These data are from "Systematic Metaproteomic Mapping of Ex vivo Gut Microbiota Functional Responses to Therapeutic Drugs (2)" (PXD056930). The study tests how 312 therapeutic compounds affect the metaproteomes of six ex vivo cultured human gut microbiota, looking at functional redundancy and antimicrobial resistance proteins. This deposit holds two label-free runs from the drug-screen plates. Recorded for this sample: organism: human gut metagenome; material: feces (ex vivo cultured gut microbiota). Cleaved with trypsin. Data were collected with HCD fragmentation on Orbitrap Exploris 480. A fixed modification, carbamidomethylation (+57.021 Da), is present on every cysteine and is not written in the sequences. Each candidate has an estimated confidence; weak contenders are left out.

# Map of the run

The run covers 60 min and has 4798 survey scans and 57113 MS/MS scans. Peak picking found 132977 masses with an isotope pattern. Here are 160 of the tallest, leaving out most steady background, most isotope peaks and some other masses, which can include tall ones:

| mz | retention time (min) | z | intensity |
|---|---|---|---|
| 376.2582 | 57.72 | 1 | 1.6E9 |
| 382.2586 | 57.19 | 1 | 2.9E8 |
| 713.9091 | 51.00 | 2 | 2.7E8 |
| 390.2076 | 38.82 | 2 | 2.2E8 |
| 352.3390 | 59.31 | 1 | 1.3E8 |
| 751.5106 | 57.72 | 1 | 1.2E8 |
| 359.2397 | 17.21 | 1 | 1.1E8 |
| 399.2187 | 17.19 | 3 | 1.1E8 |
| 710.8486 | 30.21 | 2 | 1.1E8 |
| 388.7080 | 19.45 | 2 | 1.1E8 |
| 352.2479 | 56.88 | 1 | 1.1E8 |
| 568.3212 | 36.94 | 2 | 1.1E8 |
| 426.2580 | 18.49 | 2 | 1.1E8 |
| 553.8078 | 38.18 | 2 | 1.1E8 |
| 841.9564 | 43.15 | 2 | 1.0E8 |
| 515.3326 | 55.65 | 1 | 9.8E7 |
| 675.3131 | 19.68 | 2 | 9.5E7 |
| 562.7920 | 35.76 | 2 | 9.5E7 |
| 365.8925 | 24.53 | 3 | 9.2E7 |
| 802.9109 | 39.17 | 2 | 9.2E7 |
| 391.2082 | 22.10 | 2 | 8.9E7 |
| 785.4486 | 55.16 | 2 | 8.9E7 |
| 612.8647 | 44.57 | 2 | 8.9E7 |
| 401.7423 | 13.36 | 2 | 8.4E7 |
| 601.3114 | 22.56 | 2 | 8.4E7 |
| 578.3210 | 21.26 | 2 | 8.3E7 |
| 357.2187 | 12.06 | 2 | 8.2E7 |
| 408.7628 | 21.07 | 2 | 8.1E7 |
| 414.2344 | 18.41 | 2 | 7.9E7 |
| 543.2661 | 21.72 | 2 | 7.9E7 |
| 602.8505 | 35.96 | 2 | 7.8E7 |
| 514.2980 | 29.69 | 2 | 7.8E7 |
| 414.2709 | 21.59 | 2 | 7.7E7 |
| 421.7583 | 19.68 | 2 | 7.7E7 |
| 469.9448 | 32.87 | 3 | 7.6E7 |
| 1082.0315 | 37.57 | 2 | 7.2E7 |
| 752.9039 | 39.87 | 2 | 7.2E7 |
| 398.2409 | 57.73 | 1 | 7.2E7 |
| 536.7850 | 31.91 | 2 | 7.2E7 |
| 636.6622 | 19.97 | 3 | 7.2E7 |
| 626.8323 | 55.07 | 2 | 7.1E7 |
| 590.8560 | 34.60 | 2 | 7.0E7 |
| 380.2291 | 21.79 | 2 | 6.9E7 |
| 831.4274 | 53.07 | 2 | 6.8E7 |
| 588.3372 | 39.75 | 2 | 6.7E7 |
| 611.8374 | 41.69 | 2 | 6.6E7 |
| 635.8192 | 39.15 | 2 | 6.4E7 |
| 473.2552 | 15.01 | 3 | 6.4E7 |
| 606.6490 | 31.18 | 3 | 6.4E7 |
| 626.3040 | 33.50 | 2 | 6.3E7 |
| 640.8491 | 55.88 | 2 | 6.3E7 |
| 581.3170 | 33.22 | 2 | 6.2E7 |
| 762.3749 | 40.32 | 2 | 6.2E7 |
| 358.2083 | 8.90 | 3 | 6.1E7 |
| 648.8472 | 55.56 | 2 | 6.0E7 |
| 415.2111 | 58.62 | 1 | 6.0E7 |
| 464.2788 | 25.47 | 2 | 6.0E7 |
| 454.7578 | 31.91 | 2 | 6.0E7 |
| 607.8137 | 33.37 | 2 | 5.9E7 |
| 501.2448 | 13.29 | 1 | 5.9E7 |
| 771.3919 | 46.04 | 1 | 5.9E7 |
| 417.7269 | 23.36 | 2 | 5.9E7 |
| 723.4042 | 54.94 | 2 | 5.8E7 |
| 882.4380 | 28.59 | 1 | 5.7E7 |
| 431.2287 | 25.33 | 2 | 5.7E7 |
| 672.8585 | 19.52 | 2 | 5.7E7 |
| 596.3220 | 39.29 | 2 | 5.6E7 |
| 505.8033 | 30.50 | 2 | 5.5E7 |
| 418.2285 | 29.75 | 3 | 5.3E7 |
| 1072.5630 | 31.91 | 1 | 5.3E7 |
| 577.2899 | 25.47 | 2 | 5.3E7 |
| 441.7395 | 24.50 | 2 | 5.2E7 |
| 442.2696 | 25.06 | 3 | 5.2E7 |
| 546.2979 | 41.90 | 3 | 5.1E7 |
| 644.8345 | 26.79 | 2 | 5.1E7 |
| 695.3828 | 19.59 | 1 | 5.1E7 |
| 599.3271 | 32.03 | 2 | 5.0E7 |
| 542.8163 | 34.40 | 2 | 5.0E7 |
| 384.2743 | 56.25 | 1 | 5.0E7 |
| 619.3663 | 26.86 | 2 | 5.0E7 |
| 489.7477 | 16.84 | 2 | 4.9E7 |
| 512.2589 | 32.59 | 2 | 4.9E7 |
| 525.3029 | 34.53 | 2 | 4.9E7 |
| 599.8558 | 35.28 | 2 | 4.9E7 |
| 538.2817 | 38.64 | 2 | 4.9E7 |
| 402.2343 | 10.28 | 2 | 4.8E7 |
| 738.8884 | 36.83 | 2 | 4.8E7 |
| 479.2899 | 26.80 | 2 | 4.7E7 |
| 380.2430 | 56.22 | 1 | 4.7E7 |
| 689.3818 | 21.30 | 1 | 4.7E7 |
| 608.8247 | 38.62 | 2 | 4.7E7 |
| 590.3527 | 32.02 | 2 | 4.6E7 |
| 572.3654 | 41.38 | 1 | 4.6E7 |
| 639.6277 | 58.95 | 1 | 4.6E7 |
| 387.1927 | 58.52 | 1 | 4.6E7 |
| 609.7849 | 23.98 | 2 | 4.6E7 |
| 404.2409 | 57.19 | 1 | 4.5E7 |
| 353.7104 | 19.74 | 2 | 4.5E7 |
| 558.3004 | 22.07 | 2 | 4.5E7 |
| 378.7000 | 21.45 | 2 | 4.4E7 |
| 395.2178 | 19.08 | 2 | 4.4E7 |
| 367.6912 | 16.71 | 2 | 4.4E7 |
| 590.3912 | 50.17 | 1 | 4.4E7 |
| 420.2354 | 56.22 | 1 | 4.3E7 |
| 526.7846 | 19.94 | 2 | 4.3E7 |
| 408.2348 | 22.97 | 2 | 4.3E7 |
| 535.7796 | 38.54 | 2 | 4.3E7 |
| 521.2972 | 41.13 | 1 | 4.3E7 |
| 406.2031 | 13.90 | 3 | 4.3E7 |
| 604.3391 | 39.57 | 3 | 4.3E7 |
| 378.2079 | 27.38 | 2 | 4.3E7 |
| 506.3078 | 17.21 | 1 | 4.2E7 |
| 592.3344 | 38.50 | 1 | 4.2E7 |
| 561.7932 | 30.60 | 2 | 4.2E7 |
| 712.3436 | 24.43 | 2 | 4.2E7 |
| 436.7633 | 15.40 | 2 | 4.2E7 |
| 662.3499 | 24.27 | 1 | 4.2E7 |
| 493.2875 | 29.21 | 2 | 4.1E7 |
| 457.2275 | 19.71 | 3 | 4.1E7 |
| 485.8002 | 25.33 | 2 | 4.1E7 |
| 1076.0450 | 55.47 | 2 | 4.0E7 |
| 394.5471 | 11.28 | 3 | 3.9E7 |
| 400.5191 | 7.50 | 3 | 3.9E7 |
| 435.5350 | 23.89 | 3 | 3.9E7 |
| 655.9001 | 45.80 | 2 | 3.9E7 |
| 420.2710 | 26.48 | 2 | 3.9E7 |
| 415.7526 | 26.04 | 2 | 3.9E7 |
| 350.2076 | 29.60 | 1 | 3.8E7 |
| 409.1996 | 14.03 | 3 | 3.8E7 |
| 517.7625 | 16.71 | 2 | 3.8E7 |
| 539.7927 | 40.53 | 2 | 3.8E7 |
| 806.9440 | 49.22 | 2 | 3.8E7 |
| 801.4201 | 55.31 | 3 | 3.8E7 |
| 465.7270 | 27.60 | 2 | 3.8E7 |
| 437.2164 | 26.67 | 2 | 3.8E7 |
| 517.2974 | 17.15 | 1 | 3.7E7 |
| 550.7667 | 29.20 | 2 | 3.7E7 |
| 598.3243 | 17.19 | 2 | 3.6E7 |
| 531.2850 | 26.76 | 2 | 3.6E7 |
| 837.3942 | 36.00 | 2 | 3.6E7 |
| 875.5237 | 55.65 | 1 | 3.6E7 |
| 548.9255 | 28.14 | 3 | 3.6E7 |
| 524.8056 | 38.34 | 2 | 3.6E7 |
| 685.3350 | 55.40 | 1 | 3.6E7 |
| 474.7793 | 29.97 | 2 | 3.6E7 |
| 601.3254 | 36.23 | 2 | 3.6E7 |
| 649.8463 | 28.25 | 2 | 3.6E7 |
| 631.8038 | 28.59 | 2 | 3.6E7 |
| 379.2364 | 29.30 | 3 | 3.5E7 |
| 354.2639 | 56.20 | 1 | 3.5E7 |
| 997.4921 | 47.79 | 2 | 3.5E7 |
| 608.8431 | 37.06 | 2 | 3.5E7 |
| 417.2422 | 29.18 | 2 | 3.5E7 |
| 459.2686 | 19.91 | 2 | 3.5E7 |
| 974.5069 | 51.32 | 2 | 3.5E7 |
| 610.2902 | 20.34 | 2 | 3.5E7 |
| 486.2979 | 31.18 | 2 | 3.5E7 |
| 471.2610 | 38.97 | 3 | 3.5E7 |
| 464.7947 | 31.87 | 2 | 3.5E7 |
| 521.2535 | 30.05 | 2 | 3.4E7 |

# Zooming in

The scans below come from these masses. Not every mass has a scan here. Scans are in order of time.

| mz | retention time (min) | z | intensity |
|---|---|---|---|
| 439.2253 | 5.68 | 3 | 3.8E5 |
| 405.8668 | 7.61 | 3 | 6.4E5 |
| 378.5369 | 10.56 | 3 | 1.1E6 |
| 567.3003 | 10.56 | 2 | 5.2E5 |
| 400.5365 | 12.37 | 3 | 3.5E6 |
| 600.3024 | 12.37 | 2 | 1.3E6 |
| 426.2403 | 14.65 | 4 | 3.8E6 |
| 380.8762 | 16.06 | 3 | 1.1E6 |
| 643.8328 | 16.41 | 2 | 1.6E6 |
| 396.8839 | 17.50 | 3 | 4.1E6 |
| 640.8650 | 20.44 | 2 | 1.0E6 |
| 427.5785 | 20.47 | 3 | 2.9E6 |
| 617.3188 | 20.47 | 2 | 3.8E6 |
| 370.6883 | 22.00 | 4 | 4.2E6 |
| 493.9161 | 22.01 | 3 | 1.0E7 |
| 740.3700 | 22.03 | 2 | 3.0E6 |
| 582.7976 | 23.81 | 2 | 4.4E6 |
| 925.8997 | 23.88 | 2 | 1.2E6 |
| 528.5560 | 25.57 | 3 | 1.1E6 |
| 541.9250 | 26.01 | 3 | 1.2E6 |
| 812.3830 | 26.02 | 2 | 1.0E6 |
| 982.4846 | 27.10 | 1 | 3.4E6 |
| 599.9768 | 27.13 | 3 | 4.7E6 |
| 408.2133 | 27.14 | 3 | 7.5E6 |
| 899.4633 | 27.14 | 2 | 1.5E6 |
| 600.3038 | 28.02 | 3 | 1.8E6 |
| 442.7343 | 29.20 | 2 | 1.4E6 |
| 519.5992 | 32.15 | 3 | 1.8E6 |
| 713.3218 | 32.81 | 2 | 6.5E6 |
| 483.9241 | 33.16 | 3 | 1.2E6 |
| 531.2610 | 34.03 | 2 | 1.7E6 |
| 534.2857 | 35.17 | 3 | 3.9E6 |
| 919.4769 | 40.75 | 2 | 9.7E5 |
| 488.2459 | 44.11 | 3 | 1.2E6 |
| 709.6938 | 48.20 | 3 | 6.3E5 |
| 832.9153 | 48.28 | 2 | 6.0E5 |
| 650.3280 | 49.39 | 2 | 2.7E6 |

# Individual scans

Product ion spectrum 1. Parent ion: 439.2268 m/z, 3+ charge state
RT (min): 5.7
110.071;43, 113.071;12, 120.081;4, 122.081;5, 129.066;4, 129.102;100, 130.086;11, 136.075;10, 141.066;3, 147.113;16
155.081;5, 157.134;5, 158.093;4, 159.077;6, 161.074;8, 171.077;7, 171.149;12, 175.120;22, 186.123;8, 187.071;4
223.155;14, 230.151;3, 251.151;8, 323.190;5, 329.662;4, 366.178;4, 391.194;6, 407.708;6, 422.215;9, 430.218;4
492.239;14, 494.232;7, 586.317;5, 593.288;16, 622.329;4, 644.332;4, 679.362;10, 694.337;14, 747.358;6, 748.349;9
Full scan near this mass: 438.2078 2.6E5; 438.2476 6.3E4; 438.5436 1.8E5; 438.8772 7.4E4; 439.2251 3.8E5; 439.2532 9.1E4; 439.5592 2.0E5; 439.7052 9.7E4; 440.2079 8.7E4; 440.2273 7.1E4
Top candidate: HIDAGKTTTSER
Probability correct: 99%
Peak annotations: imm H 110.071, y1-NH3 158.093, y1 175.120, a2 223.155, b2 251.151, b3 366.178, y3 391.194, y4 492.239, b5 494.232, y5 593.288, b6 622.329, y6 694.337

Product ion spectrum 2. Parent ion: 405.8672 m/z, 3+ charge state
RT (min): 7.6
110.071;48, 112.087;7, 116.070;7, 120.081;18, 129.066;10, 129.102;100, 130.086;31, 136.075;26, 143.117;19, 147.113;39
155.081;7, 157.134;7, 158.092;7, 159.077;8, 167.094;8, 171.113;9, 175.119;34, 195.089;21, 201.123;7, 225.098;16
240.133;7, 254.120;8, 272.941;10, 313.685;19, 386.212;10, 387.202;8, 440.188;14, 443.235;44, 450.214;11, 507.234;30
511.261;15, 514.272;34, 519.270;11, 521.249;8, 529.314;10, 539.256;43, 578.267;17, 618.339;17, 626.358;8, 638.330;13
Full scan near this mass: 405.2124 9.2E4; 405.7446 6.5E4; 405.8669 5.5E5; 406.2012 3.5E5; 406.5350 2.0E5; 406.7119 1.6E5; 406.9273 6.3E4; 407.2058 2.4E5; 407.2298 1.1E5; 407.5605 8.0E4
Top candidate: SHGTGVVAGGAM(ox)R
Probability correct: 99%
Peak annotations: imm H 110.071, imm R-NH3 112.087, y1-NH3 158.092, y1 175.119, b2 225.098, y5²⁺ 254.120, y4-CH4SO 386.212, b5 440.188, y5-CH4SO 443.235, y4 450.214, y5 507.234, a6 511.261, y6-CH4SO 514.272, b12²⁺ 521.249, b6 539.256, y6 578.267, b7 638.330

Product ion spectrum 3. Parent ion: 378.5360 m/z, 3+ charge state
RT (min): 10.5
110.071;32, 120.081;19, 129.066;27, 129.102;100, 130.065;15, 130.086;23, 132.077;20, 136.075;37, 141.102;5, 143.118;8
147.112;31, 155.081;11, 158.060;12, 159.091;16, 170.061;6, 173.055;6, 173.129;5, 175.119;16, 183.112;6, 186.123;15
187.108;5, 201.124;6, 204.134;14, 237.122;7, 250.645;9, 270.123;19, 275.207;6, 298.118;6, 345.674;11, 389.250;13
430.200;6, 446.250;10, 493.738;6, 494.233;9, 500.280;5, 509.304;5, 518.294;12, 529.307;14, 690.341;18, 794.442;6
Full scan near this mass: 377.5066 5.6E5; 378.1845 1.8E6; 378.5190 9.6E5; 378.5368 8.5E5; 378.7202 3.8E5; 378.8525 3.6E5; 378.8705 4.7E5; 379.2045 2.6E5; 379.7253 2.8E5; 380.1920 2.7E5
Top candidate: NQPGVEAYKK
Probability correct: 99%
Peak annotations: y1-H2O 129.102, y1-NH3 130.086, imm Y 136.075, y1 147.112, y2 275.207, y8²⁺ 446.250, y4 509.304, y7 794.442

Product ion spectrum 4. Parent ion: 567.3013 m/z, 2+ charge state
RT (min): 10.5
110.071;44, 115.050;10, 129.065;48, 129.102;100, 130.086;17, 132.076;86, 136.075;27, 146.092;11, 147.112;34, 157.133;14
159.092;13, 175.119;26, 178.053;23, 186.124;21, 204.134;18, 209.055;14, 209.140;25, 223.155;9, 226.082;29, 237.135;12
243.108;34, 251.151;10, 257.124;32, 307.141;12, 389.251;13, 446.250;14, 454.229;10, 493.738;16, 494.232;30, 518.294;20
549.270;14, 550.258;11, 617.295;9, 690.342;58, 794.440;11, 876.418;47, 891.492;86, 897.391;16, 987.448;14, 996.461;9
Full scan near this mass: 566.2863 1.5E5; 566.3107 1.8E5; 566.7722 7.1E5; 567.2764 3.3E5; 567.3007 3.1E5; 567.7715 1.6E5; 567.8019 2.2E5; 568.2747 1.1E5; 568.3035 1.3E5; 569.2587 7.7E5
The same neutral mass as scan 3, in a different charge state and at about the same time. The peaks in common include that scan's y1, y7 and y8²⁺.
Top candidate: NQPGVEAYKK
Probability correct: 75%
Peak annotations: y1-H2O 129.102, y1-NH3 130.086, imm Y 136.075, y1 147.112, b2-NH3 226.082, b2 243.108, y8²⁺ 446.250, int PGVEA 454.229, int PGVEAY 617.295, y7 794.440, y8 891.492

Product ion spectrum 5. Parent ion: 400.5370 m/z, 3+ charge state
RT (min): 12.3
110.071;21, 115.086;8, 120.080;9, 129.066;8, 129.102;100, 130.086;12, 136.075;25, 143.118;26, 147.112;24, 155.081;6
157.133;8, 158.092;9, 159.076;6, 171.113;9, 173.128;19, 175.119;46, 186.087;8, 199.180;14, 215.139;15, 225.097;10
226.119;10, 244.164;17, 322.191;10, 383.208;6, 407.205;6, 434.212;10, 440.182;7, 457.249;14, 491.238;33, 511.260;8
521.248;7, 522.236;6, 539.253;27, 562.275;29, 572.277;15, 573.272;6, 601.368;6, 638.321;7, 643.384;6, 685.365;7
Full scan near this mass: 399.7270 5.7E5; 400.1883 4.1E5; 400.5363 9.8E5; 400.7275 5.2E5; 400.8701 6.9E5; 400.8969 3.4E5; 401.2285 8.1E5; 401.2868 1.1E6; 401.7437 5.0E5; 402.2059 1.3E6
Relative to scan 2, this peptide measures about 15.99 Da lighter. The peaks in common include scan 2's b2, b5, b6, b7 and y1. Shifted by that mass: scan 2's y4 to 434.212, y5 to 491.238, y6 to 562.275.
Top candidate: SHGTGVVAGGAMR
Probability correct: 99%
Peak annotations: imm H 110.071, y1-NH3 158.092, y1 175.119, int AGG 186.087, b2 225.097, y4 434.212, b5 440.182, y5 491.238, a6 511.260, b6-H2O 521.248, b6 539.253, y6 562.275, b7 638.321

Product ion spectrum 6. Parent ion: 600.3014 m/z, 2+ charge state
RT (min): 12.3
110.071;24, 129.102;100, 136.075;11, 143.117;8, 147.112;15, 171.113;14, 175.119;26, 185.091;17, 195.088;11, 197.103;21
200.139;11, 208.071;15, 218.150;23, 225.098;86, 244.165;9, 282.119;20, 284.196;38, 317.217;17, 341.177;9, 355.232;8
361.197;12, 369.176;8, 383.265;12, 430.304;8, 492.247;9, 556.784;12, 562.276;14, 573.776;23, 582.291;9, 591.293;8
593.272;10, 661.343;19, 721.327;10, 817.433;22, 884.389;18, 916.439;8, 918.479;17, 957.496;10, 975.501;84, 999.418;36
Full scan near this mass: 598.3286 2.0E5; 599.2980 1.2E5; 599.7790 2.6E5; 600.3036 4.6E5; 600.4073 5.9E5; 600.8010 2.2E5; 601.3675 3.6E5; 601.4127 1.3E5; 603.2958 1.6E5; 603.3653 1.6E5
The same neutral mass as scan 5, at another charge and at about the same time. Shared peaks include scan 5's b2, y1 and y6.
Top candidate: SHGTGVVAGGAMR
Probability correct: 99%
Peak annotations: imm H 110.071, int VA-CO 143.117, int VA 171.113, y1 175.119, int HG 195.088, a2 197.103, b2 225.098, b3 282.119, y12²⁺ 556.784, y6 562.276, precursor-H2O²⁺ 591.293, y7 661.343, y9 817.433, y10 918.479, y11-H2O 957.496, y11 975.501

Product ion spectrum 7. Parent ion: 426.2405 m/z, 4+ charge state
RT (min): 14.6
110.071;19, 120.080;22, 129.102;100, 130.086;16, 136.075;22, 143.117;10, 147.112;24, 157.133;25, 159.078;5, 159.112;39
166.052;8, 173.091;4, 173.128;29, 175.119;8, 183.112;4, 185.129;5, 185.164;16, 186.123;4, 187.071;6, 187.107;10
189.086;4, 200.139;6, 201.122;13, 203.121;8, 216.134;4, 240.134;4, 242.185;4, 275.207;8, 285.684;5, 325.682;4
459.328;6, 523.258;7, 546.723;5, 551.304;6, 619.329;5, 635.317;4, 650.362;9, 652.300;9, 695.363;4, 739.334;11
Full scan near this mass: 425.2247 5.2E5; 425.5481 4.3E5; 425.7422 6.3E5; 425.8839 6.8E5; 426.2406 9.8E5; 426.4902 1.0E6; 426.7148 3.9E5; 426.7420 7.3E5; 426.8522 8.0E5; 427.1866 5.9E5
Top candidate: EKQLASGLDTAEKALK
Probability correct: 60%
Runners-up: ALLDVDAEYRPALKK - 10%
Peak annotations under the best match: y1-H2O 129.102, y1-NH3 130.086, y1 147.112, b2-H2O 240.134, y2-H2O 242.185, y5-H2O²⁺ 285.684, y4 459.328, y13-NH3²⁺ 650.362

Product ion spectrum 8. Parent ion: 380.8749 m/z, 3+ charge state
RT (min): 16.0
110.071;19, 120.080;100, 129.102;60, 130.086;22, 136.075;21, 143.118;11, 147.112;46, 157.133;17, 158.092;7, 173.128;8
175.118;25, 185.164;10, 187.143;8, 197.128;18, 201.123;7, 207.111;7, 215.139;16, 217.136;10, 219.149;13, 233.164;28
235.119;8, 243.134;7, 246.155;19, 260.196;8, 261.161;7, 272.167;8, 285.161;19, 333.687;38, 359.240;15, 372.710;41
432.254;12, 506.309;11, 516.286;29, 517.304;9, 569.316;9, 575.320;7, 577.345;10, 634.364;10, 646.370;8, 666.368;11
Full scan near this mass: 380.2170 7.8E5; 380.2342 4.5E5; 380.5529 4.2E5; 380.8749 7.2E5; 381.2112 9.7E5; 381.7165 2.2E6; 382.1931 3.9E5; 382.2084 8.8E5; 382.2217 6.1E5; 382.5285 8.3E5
Top candidate: FIVDPHKER
Probability correct: 98%
Peak annotations: imm H 110.071, imm F 120.080, y1-NH3 158.092, y1 175.118, a2 233.164, b2 261.161, y4²⁺ 285.161, y5²⁺ 333.687, y3 432.254, y4 569.316, y5 666.368

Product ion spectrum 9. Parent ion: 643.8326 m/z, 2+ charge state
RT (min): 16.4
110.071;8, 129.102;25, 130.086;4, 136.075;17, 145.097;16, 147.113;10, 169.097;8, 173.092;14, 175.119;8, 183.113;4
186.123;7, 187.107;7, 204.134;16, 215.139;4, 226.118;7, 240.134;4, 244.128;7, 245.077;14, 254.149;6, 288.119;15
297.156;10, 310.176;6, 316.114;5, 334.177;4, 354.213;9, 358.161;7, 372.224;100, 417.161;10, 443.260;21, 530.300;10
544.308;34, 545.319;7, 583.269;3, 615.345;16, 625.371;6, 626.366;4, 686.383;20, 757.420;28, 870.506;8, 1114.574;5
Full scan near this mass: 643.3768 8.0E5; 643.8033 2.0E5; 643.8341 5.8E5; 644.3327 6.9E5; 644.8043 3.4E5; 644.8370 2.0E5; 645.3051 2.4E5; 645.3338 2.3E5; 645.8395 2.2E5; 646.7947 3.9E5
Top candidate: TADELAAAPAQTK
Probability correct: 99%
Peak annotations: y1-H2O 129.102, y1-NH3 130.086, a2 145.097, y1 147.113, b2 173.092, int AAP 240.134, b3 288.119, int PAQ 297.156, int ADE 316.114, int DEL 358.161, b4 417.161, y5 544.308, b6-H2O 583.269, y6 615.345, y7 686.383, y8 757.420, y9 870.506, y11 1114.574

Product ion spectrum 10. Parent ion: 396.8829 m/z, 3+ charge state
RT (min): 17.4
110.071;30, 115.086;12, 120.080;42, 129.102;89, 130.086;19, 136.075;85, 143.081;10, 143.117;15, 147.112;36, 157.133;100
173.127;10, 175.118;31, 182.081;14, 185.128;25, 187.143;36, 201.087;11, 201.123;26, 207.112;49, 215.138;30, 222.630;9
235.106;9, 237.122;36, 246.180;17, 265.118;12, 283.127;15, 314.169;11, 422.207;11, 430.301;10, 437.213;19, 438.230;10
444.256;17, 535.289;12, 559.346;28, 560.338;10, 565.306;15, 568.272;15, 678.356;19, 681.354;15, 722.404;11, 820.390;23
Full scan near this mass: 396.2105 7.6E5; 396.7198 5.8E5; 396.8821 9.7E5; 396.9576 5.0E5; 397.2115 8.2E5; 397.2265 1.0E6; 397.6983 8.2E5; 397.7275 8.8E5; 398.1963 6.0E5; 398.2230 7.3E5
Top candidate: AIAIGTSHGAYK
Probability correct: 55%
Peak annotations: imm H 110.071, y1-H2O 129.102, y1-NH3 130.086, imm Y 136.075, y1 147.112, a2 157.133, b2 185.128, y4 438.230, y8 820.390

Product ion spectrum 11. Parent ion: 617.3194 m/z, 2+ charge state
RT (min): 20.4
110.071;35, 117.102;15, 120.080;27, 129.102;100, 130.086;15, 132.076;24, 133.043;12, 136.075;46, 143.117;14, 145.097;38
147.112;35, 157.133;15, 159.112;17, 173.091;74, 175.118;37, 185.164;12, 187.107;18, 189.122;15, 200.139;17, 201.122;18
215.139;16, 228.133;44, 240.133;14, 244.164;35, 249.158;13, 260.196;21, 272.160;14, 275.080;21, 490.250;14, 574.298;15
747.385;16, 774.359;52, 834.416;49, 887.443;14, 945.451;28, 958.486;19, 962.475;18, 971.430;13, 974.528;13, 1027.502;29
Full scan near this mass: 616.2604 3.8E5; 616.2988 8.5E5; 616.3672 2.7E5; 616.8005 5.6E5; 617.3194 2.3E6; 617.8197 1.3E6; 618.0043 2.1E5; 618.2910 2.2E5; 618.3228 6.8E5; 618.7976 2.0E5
Top candidate: TAVQSGSIDDIK
Probability correct: 99%
Peak annotations: y1-H2O 129.102, y1-NH3 130.086, a2 145.097, y1 147.112, b2 173.091, a3 244.164, y2 260.196, b3 272.160, y4 490.250, y7 747.385, y8 834.416, y9-NH3 945.451, y9 962.475

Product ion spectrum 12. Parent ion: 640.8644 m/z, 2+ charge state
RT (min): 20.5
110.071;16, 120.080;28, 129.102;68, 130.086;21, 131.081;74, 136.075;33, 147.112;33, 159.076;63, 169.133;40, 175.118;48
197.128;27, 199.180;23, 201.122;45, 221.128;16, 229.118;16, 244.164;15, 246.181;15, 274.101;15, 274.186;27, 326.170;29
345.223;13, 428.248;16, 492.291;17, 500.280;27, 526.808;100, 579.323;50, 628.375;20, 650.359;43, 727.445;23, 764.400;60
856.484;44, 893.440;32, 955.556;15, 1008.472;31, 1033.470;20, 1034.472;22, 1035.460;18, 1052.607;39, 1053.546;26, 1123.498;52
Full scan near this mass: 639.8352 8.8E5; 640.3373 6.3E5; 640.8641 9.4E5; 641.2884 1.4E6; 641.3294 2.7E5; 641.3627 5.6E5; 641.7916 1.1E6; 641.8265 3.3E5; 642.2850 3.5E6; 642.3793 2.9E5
Top candidate: EVPVEVKPEVR
Probability correct: 99%
Peak annotations: y1 175.118, a2 201.122, b2 229.118, y2 274.186, b3 326.170, y4 500.280, y9²⁺ 526.808, y5 628.375, y6 727.445, y7 856.484, y8 955.556, y9 1052.607

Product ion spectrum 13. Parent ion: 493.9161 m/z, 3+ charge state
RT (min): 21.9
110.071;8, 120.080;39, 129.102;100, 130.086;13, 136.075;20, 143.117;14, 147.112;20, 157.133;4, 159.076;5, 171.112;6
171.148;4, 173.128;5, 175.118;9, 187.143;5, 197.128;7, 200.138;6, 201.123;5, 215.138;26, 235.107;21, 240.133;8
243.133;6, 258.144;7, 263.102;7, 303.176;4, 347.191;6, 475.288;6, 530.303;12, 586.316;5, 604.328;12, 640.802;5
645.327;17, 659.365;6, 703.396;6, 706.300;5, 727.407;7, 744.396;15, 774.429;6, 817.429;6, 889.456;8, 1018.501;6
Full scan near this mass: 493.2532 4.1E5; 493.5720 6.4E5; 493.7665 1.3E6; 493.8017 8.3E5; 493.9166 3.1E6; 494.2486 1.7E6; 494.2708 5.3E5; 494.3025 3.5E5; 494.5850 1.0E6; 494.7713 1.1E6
Top candidate: AKDFEDAVEKAEK
Probability correct: 99%
Peak annotations: imm F 120.080, y1-H2O 129.102, y1-NH3 130.086, y1 147.112, b2 200.138, y2-H2O 258.144, y3 347.191, y4 475.288, y5-H2O 586.316, y5 604.328, y11²⁺ 640.802, y6 703.396, b6 706.300, y7 774.429, y8 889.456, y9 1018.501

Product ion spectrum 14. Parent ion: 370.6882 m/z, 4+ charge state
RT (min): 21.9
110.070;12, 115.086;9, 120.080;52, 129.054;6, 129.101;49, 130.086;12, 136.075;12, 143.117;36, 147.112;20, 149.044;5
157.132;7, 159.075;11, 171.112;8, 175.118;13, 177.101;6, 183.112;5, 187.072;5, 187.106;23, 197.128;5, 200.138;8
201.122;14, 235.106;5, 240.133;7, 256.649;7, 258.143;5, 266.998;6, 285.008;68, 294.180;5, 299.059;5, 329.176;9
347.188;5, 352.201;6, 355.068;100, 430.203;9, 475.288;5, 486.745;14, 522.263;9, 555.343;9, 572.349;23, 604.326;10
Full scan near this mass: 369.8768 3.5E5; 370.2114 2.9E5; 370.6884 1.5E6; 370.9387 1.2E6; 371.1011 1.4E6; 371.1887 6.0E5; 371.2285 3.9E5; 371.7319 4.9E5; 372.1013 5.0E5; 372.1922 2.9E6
The same neutral mass as scan 13, in a different charge state and at about the same time. The peaks in common include that scan's b2, y1, y3, y4 and y5.
Top candidate: AKDFEDAVEKAEK
Probability correct: 99%
Peak annotations: imm F 120.080, y1-H2O 129.101, y1-NH3 130.086, y1 147.112, b2-NH3 183.112, b2 200.138, y2-H2O 258.143, y3-H2O 329.176, y3 347.188, y6²⁺ 352.201, y4 475.288, y5 604.326

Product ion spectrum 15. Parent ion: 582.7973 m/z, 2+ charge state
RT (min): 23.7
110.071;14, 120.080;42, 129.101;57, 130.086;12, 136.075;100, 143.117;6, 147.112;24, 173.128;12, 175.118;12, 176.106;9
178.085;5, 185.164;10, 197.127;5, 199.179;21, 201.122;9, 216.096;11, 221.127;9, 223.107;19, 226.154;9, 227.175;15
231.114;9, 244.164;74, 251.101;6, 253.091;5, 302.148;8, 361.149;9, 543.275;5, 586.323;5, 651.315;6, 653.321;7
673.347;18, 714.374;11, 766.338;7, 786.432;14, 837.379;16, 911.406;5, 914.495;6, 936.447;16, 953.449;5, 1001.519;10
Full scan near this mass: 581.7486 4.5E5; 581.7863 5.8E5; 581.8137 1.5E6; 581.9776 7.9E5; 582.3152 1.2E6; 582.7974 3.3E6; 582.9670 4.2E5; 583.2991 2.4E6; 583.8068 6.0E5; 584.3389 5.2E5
Top candidate: YSQLSNLDPK
Probability correct: 99%
Peak annotations: y1-H2O 129.101, y1-NH3 130.086, imm Y 136.075, y1 147.112, int LS-CO 173.128, int LS 201.122, int SQ 216.096, a2 223.107, y2-H2O 226.154, y2 244.164, b2 251.101, b3-H2O 361.149, y6 673.347, y7 786.432, y8 914.495, y9 1001.519

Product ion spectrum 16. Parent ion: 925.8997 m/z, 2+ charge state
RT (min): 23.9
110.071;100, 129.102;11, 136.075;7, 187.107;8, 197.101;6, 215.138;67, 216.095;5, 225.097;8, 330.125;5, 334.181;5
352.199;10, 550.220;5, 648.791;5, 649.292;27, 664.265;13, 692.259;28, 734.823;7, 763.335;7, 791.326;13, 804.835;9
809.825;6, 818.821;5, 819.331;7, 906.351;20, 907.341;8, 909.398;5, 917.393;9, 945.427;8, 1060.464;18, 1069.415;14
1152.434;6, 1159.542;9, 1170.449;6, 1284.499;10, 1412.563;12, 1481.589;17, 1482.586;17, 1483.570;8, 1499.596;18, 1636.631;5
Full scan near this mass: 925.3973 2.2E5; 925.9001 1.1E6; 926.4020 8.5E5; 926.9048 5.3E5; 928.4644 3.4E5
Top candidate: (pyro)-QGVDGDHVDYTNQSHPV
Probability correct: 99%
Peak annotations: imm H 110.071, imm Y 136.075, int SH-CO 197.101, y2 215.138, int TN 216.095, int SH 225.097, y3 352.199, y11²⁺ 648.791, a7 664.265, b7 692.259, y13²⁺ 734.823, a8 763.335, b8 791.326, b15-H2O²⁺ 809.825, b15²⁺ 818.821, b9 906.351, precursor-NH3²⁺ 917.393, y8 945.427, y9 1060.464, b10 1069.415, b11-H2O 1152.434, y10 1159.542, b11 1170.449, b12 1284.499, b13 1412.563, b14-H2O 1481.589, b14-NH3 1482.586, b14 1499.596, b15 1636.631

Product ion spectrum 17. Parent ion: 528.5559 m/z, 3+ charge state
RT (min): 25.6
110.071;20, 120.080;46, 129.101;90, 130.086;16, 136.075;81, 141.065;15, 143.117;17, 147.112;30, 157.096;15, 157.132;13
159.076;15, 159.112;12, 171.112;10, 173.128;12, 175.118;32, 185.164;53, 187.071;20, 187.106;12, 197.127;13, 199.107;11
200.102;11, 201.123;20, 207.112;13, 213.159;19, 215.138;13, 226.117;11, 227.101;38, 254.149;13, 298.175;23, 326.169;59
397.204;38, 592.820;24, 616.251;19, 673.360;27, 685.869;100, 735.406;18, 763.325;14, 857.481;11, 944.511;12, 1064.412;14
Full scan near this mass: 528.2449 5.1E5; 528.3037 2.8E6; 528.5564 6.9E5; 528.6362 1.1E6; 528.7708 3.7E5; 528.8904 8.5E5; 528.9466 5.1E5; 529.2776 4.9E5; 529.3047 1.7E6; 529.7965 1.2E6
Top candidate: ADAYVDDAFGSCHR
Probability correct: 80%
Peak annotations: imm H 110.071, imm F 120.080, imm Y 136.075, a2 159.076, y1 175.118, b2 187.071, y5 616.251, y6 763.325, y9 1064.412

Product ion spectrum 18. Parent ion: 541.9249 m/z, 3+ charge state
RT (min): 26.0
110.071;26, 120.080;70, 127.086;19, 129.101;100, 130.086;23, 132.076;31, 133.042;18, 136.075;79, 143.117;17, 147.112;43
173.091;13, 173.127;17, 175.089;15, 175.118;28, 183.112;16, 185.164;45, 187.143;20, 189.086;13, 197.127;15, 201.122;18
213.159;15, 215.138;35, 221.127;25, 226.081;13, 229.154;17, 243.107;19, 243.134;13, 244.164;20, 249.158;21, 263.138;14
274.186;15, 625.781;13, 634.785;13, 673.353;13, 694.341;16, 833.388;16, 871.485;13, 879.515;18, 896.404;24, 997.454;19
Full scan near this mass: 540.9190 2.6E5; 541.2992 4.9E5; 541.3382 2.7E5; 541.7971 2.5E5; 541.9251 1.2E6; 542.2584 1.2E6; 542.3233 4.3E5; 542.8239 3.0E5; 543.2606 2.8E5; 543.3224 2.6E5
Top candidate: NQIEAATSDFDREK
Probability correct: 90%
Peak annotations: imm F 120.080, y1-H2O 129.101, y1-NH3 130.086, y1 147.112, b2-NH3 226.081, b2 243.107, y11-H2O²⁺ 625.781, y11²⁺ 634.785, y5 694.341, y7 896.404, y8 997.454

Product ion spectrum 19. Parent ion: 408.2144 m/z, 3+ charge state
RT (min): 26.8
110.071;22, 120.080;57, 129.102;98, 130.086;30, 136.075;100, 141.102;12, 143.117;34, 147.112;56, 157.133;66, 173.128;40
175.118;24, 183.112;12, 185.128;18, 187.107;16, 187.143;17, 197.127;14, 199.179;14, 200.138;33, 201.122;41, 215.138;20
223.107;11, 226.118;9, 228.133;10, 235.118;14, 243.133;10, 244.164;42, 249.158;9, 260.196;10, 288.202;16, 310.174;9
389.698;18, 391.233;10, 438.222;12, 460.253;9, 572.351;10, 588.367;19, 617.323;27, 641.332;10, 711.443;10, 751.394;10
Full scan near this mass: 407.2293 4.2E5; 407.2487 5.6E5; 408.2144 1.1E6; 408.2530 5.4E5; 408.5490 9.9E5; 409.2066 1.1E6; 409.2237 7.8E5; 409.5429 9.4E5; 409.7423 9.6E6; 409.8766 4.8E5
Top candidate: ALYPHMTVYK
Probability correct: 99%
Peak annotations: imm H 110.071, y1-H2O 129.102, y1-NH3 130.086, imm Y 136.075, y1 147.112, a2 157.133, b2 185.128, y2 310.174, y6²⁺ 389.698, y3-H2O 391.233, y7²⁺ 438.222, y5 641.332

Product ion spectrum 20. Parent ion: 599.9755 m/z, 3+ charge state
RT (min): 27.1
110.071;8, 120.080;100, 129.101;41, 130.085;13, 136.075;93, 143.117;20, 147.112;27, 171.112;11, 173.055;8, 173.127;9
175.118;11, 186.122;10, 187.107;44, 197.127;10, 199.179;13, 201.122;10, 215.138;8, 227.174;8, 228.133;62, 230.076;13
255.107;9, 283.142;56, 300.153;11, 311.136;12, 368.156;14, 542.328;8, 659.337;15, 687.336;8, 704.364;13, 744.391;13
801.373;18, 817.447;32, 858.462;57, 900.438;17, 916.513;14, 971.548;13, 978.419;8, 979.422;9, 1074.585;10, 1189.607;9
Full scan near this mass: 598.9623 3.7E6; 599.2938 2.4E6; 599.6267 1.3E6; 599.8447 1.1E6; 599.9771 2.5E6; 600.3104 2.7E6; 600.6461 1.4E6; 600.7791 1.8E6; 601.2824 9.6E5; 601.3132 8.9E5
Top candidate: FYGLGADGTVGANKNSVK
Probability correct: 90%
Peak annotations: imm F 120.080, y1-H2O 129.101, y1-NH3 130.085, imm Y 136.075, int GL-CO 143.117, y1 147.112, int GL 171.112, int DG 173.055, int TV-CO 173.127, int SV 187.107, int TV 201.122, int GLG 228.133, a2 283.142, b2 311.136, b3 368.156, y14²⁺ 659.337, y16²⁺ 744.391, y8 817.447, y9 916.513, y11 1074.585, y12 1189.607

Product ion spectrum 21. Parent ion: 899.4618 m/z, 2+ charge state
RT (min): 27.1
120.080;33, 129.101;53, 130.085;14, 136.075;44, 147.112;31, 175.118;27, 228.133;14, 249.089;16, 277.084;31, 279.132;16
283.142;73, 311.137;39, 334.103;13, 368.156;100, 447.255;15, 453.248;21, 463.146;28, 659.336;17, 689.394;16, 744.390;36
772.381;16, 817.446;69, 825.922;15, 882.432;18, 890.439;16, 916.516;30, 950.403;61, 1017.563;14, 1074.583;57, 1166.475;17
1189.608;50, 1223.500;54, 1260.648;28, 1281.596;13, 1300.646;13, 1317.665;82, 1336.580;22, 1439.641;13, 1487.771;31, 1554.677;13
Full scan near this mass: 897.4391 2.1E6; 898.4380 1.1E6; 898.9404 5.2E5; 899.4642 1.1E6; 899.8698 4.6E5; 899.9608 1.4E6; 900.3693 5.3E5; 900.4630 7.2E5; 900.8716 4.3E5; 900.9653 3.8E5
Same neutral mass as scan 20, at another charge and at about the same time. Recurring here: that scan's b3, y1, y8, y9, y11, y12, y14²⁺ and y16²⁺.
Top candidate: FYGLGADGTVGANKNSVK
Probability correct: 99%
Peak annotations: imm F 120.080, y1-H2O 129.101, y1-NH3 130.085, imm Y 136.075, y1 147.112, int GLG 228.133, a2 283.142, b2 311.137, b3 368.156, y4 447.255, y14²⁺ 659.336, y6 689.394, y16²⁺ 744.390, y8 817.446, y17²⁺ 825.922, y9 916.516, y10 1017.563, y11 1074.583, y12 1189.608, y13 1260.648, y14-NH3 1300.646, y14 1317.665, y16 1487.771

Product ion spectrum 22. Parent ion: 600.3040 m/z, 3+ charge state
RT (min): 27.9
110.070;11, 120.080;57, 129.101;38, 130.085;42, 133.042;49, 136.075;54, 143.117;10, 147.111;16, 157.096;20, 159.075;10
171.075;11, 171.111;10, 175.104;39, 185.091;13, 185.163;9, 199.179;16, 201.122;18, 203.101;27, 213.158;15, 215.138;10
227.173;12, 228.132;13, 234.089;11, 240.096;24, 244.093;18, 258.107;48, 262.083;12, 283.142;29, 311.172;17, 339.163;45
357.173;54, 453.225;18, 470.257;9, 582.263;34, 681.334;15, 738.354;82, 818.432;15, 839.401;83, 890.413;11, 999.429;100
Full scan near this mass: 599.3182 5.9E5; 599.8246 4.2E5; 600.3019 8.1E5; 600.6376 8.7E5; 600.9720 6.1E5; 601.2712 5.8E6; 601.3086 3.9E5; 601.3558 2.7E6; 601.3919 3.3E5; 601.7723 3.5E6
Top candidate: FYGLGADGTVGANKN(deam)SVK
Probability correct: 30%
Runners-up: FYGLGADGTVGAN(deam)KNSVK - 25%
Peak annotations under the best match: imm F 120.080, y1-H2O 129.101, y1-NH3 130.085, imm Y 136.075, y1 147.111, a2 283.142, y8 818.432

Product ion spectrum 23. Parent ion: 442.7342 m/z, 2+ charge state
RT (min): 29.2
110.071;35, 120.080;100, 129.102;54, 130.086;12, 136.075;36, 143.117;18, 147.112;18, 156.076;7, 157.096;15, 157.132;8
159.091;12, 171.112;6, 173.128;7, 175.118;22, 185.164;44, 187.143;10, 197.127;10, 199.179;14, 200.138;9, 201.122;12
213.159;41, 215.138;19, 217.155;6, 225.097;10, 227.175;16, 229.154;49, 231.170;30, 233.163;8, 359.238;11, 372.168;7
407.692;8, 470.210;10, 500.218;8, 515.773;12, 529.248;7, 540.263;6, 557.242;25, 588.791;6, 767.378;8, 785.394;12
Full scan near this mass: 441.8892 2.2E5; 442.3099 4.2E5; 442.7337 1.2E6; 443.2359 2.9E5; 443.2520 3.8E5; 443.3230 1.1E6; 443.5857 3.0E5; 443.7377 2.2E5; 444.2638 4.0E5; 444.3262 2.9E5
Top candidate: VGGAFHSPL
Probability correct: 45%
Peak annotations: imm H 110.071, imm F 120.080, a2 129.102, b2 157.096, y2 229.154, int FHS 372.168, y8-H2O 767.378, y8 785.394

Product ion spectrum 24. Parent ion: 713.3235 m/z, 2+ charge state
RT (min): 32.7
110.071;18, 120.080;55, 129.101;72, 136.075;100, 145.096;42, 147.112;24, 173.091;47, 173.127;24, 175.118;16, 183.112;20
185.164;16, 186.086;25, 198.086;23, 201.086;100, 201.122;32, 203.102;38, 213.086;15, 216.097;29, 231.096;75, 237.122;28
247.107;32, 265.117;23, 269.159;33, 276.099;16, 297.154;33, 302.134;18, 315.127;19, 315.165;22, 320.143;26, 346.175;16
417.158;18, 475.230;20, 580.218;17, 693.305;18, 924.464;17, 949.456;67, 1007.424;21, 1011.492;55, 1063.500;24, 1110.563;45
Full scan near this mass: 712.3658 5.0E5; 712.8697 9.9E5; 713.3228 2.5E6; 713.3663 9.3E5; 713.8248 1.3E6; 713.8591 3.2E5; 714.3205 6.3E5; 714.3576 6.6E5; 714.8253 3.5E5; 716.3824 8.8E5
Top candidate: TAEDYLGQEVTEA
Probability correct: 99%
Peak annotations: imm Y 136.075, a2 145.096, b2 173.091, y2-H2O 201.086, b3 302.134, int GQE 315.127, y3 320.143, b4 417.158, b5 580.218, b6 693.305, b9 1007.424

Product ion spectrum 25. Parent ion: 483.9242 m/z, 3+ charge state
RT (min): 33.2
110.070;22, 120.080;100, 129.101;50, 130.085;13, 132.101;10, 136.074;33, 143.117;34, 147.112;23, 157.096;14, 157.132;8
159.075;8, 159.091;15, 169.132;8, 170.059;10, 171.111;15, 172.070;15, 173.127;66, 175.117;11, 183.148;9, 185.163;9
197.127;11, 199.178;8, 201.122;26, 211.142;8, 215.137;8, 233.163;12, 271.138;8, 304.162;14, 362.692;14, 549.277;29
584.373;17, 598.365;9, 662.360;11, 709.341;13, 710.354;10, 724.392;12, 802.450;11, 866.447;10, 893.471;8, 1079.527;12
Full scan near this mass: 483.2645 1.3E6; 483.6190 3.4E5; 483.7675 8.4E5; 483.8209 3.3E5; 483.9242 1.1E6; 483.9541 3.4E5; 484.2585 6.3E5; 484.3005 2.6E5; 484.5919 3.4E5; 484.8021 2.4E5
Top candidate: SIAVGEALGFDKDK
Probability correct: 85%
Peak annotations: imm F 120.080, y1-H2O 129.101, y1-NH3 130.085, y1 147.112, a2 173.127, b2 201.122, y6 709.341, y8 893.471, y10 1079.527

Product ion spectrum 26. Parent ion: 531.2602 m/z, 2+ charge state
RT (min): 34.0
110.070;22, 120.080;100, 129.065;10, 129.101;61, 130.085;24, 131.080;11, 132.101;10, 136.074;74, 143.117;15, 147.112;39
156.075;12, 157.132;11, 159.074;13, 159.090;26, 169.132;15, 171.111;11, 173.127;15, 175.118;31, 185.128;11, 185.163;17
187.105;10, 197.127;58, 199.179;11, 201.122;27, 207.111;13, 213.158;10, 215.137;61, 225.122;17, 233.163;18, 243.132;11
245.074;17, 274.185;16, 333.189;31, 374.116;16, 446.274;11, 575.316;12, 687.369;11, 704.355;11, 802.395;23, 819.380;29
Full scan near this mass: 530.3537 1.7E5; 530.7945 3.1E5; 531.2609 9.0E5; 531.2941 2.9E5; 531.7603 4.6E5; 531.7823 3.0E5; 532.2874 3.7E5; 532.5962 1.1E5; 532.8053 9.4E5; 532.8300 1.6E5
Top candidate: ELDEELWK
Probability correct: 99%
Peak annotations: y1-H2O 129.101, y1-NH3 130.085, y1 147.112, imm W 159.090, a2 215.137, b2-H2O 225.122, b2 243.132, y2 333.189, int DEE 374.116, y3 446.274, y4 575.316, y5 704.355, y6 819.380

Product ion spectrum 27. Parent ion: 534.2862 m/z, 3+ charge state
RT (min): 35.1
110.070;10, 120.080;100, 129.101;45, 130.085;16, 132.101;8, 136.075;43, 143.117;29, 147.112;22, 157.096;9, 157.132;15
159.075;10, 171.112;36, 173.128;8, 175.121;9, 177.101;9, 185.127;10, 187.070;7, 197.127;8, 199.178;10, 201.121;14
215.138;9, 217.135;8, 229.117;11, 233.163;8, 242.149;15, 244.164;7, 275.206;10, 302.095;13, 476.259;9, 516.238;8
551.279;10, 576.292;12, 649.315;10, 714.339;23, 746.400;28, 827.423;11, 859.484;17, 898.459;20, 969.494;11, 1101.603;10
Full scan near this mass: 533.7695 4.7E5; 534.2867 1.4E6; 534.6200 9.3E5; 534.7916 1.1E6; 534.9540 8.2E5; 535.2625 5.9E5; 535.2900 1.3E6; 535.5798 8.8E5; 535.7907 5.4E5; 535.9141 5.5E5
Top candidate: VGDEVEILGLGEDKK
Probability correct: 99%
Peak annotations: a2 129.101, y1-NH3 130.085, y1 147.112, b2 157.096, y2 275.206, int GDE 302.095, y5 576.292, y7 746.400, y8 859.484, y10 1101.603

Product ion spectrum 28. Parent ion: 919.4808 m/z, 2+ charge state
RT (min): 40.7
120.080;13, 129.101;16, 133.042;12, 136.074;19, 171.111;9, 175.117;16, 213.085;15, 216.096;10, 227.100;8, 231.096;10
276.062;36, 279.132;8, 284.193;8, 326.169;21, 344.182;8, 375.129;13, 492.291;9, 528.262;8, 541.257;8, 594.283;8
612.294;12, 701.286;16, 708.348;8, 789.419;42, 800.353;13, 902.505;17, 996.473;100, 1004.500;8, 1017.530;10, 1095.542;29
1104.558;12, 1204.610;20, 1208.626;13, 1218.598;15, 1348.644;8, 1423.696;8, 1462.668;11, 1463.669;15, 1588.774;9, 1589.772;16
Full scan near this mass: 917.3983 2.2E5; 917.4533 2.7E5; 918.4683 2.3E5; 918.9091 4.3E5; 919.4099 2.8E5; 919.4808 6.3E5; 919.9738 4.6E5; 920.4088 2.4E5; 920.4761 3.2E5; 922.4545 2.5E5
Top candidate: ETIANTLVPVVCGSSYK
Probability correct: 90%
Peak annotations: y1-H2O 129.101, imm C(cam) 133.042, imm Y 136.074, b2-H2O 213.085, int NT 216.096, b2 231.096, b3-H2O 326.169, b3 344.182, y5 541.257, b6-H2O 612.294, y6 701.286, y7 800.353, y9 996.473, y10 1095.542, y11 1208.626

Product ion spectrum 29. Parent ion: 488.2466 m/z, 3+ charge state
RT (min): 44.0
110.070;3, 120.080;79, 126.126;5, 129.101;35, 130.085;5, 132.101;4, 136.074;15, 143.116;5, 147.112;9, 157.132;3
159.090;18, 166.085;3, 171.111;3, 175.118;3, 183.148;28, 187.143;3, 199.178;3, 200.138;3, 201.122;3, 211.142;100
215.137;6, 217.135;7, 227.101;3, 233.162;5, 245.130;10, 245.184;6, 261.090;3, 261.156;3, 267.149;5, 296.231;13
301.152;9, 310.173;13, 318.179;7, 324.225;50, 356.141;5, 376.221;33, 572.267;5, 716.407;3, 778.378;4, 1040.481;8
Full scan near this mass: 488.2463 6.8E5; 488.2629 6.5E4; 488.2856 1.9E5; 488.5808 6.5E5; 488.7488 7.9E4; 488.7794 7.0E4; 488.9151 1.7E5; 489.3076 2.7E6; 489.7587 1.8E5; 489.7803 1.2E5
Top candidate: FFKPEEIFDYK
Probability correct: 99%
Peak annotations: imm F 120.080, y1-H2O 129.101, y1-NH3 130.085, imm Y 136.074, y1 147.112, a2 267.149, y2 310.173, int PEE 356.141, y4 572.267, b6 778.378, y8 1040.481

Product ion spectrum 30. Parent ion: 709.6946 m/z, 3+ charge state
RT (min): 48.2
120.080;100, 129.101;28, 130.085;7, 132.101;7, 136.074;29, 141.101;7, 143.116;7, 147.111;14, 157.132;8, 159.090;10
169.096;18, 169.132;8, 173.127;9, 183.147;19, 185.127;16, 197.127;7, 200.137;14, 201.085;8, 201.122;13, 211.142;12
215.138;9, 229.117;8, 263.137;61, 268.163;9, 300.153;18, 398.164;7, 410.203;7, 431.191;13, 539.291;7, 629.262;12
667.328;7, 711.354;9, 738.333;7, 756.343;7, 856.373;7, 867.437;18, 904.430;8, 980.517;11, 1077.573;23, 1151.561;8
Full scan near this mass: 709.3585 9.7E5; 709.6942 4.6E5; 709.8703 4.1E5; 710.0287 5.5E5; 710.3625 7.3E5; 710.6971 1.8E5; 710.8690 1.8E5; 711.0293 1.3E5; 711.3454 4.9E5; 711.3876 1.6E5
Top candidate: ETKPGQDFFPLTVDYIEK
Probability correct: 90%
Peak annotations: imm F 120.080, y1-H2O 129.101, y1-NH3 130.085, imm Y 136.074, y1 147.111, int PGQD 398.164, y9²⁺ 539.291, y5 667.328, b7-H2O 738.333, b7 756.343, y7 867.437, y8 980.517, y9 1077.573

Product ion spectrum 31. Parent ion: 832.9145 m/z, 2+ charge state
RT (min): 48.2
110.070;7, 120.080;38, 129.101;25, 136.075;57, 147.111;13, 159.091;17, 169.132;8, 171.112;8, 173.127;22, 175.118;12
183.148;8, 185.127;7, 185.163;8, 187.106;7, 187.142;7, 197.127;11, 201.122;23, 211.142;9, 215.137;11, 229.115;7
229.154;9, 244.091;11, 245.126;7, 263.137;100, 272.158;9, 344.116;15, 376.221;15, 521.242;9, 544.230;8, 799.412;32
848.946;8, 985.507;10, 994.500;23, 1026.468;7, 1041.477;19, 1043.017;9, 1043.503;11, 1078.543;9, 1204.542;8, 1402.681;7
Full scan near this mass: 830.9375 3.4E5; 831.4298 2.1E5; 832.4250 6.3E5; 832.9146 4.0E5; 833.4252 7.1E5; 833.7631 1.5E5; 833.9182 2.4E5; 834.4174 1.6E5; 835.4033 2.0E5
Top candidate: DQGKDPATLDYVVPF
Probability correct: 75%
Peak annotations: imm F 120.080, imm Y 136.075, int VP-CO 169.132, int TL-CO 187.142, int VP 197.127, int LD-CO 201.122, int TL 215.137, int LD 229.115, b2 244.091, y2-H2O 245.126, y2 263.137, b10²⁺ 521.242, b5 544.230, b10 1041.477, b11 1204.542, b13 1402.681

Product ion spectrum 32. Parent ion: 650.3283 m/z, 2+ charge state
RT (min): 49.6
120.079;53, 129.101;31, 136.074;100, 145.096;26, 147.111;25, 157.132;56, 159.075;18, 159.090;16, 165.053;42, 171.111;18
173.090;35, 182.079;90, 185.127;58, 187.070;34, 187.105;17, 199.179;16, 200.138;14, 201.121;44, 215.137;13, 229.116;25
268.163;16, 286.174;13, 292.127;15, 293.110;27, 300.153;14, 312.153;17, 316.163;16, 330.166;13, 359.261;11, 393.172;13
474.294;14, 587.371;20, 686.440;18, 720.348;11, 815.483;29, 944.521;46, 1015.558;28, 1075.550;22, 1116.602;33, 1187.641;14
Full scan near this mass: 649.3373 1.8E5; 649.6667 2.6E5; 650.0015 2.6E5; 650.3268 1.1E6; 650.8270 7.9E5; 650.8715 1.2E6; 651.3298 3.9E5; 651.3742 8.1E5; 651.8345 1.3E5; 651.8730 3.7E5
Top candidate: DLTYQVVLGEY
Probability correct: 70%
Peak annotations: imm Y 136.074, y1 182.079, a2 201.121, b2 229.116, y2-H2O 293.110, b3-H2O 312.153, b3 330.166, b6 720.348

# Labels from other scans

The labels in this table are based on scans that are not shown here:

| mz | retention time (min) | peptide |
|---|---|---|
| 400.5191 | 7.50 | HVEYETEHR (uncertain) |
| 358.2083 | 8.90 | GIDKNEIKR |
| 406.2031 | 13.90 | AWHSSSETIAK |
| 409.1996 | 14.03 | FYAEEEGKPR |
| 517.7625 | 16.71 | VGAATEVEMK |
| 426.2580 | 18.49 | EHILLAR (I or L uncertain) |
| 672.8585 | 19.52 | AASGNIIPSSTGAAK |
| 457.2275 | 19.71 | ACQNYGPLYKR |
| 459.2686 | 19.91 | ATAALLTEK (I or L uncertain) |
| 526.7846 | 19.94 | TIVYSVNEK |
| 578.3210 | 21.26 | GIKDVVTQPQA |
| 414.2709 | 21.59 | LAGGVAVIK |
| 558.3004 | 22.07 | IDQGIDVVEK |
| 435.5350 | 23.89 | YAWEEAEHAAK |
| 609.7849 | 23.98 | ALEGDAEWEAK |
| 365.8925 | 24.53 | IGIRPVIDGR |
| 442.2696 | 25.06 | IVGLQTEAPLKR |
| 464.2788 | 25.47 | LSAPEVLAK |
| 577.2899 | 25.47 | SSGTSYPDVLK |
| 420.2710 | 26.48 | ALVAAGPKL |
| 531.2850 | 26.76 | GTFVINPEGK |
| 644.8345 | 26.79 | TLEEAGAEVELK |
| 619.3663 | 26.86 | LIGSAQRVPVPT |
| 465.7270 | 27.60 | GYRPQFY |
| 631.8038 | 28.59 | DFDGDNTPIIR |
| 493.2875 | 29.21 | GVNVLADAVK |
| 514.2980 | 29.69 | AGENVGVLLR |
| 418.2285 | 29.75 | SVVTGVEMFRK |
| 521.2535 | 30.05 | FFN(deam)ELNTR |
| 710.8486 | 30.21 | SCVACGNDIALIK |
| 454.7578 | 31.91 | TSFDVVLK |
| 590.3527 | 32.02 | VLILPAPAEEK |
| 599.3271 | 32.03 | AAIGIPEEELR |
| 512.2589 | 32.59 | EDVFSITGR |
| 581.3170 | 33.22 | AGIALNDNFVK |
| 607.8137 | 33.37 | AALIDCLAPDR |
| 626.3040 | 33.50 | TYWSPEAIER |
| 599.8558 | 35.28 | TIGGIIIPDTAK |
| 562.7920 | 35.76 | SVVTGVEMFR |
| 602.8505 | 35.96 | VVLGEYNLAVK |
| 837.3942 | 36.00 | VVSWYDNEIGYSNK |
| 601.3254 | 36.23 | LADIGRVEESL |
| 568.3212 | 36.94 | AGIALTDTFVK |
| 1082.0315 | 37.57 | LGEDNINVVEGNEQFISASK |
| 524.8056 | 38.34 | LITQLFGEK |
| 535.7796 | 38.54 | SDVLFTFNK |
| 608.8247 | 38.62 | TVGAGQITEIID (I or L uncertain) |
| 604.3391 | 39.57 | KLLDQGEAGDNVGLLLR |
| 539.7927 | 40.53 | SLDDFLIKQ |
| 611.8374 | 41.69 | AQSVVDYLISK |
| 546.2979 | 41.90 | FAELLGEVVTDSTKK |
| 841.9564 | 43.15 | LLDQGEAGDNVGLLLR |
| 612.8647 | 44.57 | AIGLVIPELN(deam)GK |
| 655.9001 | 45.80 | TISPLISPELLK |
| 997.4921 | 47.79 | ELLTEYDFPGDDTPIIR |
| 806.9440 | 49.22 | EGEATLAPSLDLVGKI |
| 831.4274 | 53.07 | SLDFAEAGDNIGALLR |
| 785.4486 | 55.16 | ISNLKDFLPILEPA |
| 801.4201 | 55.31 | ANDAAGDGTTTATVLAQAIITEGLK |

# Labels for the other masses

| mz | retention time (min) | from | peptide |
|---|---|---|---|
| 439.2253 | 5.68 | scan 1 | HIDAGKTTTSER |
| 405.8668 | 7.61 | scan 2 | SHGTGVVAGGAM(ox)R |
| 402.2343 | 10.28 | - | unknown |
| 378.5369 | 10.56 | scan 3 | NQPGVEAYKK |
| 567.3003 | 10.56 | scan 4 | NQPGVEAYKK (uncertain) |
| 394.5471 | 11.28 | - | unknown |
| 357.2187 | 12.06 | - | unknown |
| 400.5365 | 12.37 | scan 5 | SHGTGVVAGGAMR |
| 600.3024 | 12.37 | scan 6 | SHGTGVVAGGAMR |
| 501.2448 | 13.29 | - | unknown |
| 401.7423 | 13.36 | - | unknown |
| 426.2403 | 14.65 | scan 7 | EKQLASGLDTAEKALK (uncertain) |
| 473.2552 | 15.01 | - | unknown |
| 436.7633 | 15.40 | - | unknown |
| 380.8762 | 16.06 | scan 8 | FIVDPHKER |
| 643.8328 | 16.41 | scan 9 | TADELAAAPAQTK |
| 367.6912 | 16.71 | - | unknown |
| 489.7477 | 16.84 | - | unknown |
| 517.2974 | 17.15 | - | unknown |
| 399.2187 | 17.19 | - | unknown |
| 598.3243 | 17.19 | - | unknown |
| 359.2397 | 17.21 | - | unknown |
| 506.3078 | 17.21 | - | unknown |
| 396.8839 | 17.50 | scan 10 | AIAIGTSHGAYK (uncertain) |
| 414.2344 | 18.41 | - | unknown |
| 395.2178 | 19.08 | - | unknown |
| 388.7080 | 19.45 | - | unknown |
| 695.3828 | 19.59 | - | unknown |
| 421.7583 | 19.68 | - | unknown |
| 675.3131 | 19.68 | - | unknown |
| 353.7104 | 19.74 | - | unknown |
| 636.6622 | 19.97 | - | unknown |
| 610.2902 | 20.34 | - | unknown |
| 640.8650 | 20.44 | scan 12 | EVPVEVKPEVR |
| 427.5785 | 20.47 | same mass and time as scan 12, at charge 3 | EVPVEVKPEVR |
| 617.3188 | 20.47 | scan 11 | TAVQSGSIDDIK |
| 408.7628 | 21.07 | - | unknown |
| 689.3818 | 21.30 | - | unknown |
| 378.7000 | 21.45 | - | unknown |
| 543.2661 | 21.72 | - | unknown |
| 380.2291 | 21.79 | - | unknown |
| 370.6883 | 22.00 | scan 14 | AKDFEDAVEKAEK |
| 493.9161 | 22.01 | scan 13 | AKDFEDAVEKAEK |
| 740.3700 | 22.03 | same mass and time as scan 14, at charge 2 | AKDFEDAVEKAEK |
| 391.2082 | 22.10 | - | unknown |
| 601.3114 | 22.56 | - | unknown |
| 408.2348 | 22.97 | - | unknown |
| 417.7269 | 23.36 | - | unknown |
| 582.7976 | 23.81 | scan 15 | YSQLSNLDPK |
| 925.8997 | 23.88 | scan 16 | (pyro)-QGVDGDHVDYTNQSHPV |
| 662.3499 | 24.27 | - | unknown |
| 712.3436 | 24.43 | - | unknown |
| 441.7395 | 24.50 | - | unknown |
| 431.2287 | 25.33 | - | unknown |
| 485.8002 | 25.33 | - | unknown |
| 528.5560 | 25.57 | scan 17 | ADAYVDDAFGSCHR (uncertain) |
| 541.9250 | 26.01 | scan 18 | NQIEAATSDFDREK |
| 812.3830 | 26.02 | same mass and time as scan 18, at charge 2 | NQIEAATSDFDREK |
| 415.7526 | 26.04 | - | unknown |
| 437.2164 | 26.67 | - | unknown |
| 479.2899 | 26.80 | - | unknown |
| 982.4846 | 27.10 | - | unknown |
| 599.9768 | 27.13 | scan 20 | FYGLGADGTVGANKNSVK |
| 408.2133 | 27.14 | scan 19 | ALYPHMTVYK |
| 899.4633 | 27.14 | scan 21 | FYGLGADGTVGANKNSVK |
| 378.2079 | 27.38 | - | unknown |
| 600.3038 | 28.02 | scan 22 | FYGLGADGTVGANKN(deam)SVK (only a guess) |
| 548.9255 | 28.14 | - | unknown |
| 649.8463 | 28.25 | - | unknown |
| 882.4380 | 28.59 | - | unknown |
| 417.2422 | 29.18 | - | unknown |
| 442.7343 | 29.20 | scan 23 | VGGAFHSPL (only a guess) |
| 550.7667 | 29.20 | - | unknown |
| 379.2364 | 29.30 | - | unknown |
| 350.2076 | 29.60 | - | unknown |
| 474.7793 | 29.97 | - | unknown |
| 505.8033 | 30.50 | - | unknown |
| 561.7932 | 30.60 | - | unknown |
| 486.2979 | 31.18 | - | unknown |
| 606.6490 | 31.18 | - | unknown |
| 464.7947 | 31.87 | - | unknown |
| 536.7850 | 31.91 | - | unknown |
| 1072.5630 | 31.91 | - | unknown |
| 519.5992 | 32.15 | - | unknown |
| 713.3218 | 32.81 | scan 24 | TAEDYLGQEVTEA |
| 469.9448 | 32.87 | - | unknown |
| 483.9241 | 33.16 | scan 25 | SIAVGEALGFDKDK |
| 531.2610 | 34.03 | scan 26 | ELDEELWK |
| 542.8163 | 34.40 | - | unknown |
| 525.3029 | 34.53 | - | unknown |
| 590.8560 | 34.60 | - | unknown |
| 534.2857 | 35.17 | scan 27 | VGDEVEILGLGEDKK |
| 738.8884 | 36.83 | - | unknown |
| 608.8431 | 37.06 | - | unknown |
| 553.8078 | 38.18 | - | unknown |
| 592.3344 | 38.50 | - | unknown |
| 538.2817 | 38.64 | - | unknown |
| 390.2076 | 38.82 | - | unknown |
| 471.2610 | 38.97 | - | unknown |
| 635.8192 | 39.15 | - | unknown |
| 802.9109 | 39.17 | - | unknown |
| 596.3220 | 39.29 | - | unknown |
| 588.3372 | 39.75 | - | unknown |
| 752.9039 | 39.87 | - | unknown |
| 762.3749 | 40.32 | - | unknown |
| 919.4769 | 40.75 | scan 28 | ETIANTLVPVVCGSSYK |
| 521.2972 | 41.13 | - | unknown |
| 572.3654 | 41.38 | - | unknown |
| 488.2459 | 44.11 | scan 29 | FFKPEEIFDYK |
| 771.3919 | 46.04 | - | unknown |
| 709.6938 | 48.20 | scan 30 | ETKPGQDFFPLTVDYIEK |
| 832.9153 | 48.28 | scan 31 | DQGKDPATLDYVVPF (uncertain) |
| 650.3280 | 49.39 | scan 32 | DLTYQVVLGEY (uncertain) |
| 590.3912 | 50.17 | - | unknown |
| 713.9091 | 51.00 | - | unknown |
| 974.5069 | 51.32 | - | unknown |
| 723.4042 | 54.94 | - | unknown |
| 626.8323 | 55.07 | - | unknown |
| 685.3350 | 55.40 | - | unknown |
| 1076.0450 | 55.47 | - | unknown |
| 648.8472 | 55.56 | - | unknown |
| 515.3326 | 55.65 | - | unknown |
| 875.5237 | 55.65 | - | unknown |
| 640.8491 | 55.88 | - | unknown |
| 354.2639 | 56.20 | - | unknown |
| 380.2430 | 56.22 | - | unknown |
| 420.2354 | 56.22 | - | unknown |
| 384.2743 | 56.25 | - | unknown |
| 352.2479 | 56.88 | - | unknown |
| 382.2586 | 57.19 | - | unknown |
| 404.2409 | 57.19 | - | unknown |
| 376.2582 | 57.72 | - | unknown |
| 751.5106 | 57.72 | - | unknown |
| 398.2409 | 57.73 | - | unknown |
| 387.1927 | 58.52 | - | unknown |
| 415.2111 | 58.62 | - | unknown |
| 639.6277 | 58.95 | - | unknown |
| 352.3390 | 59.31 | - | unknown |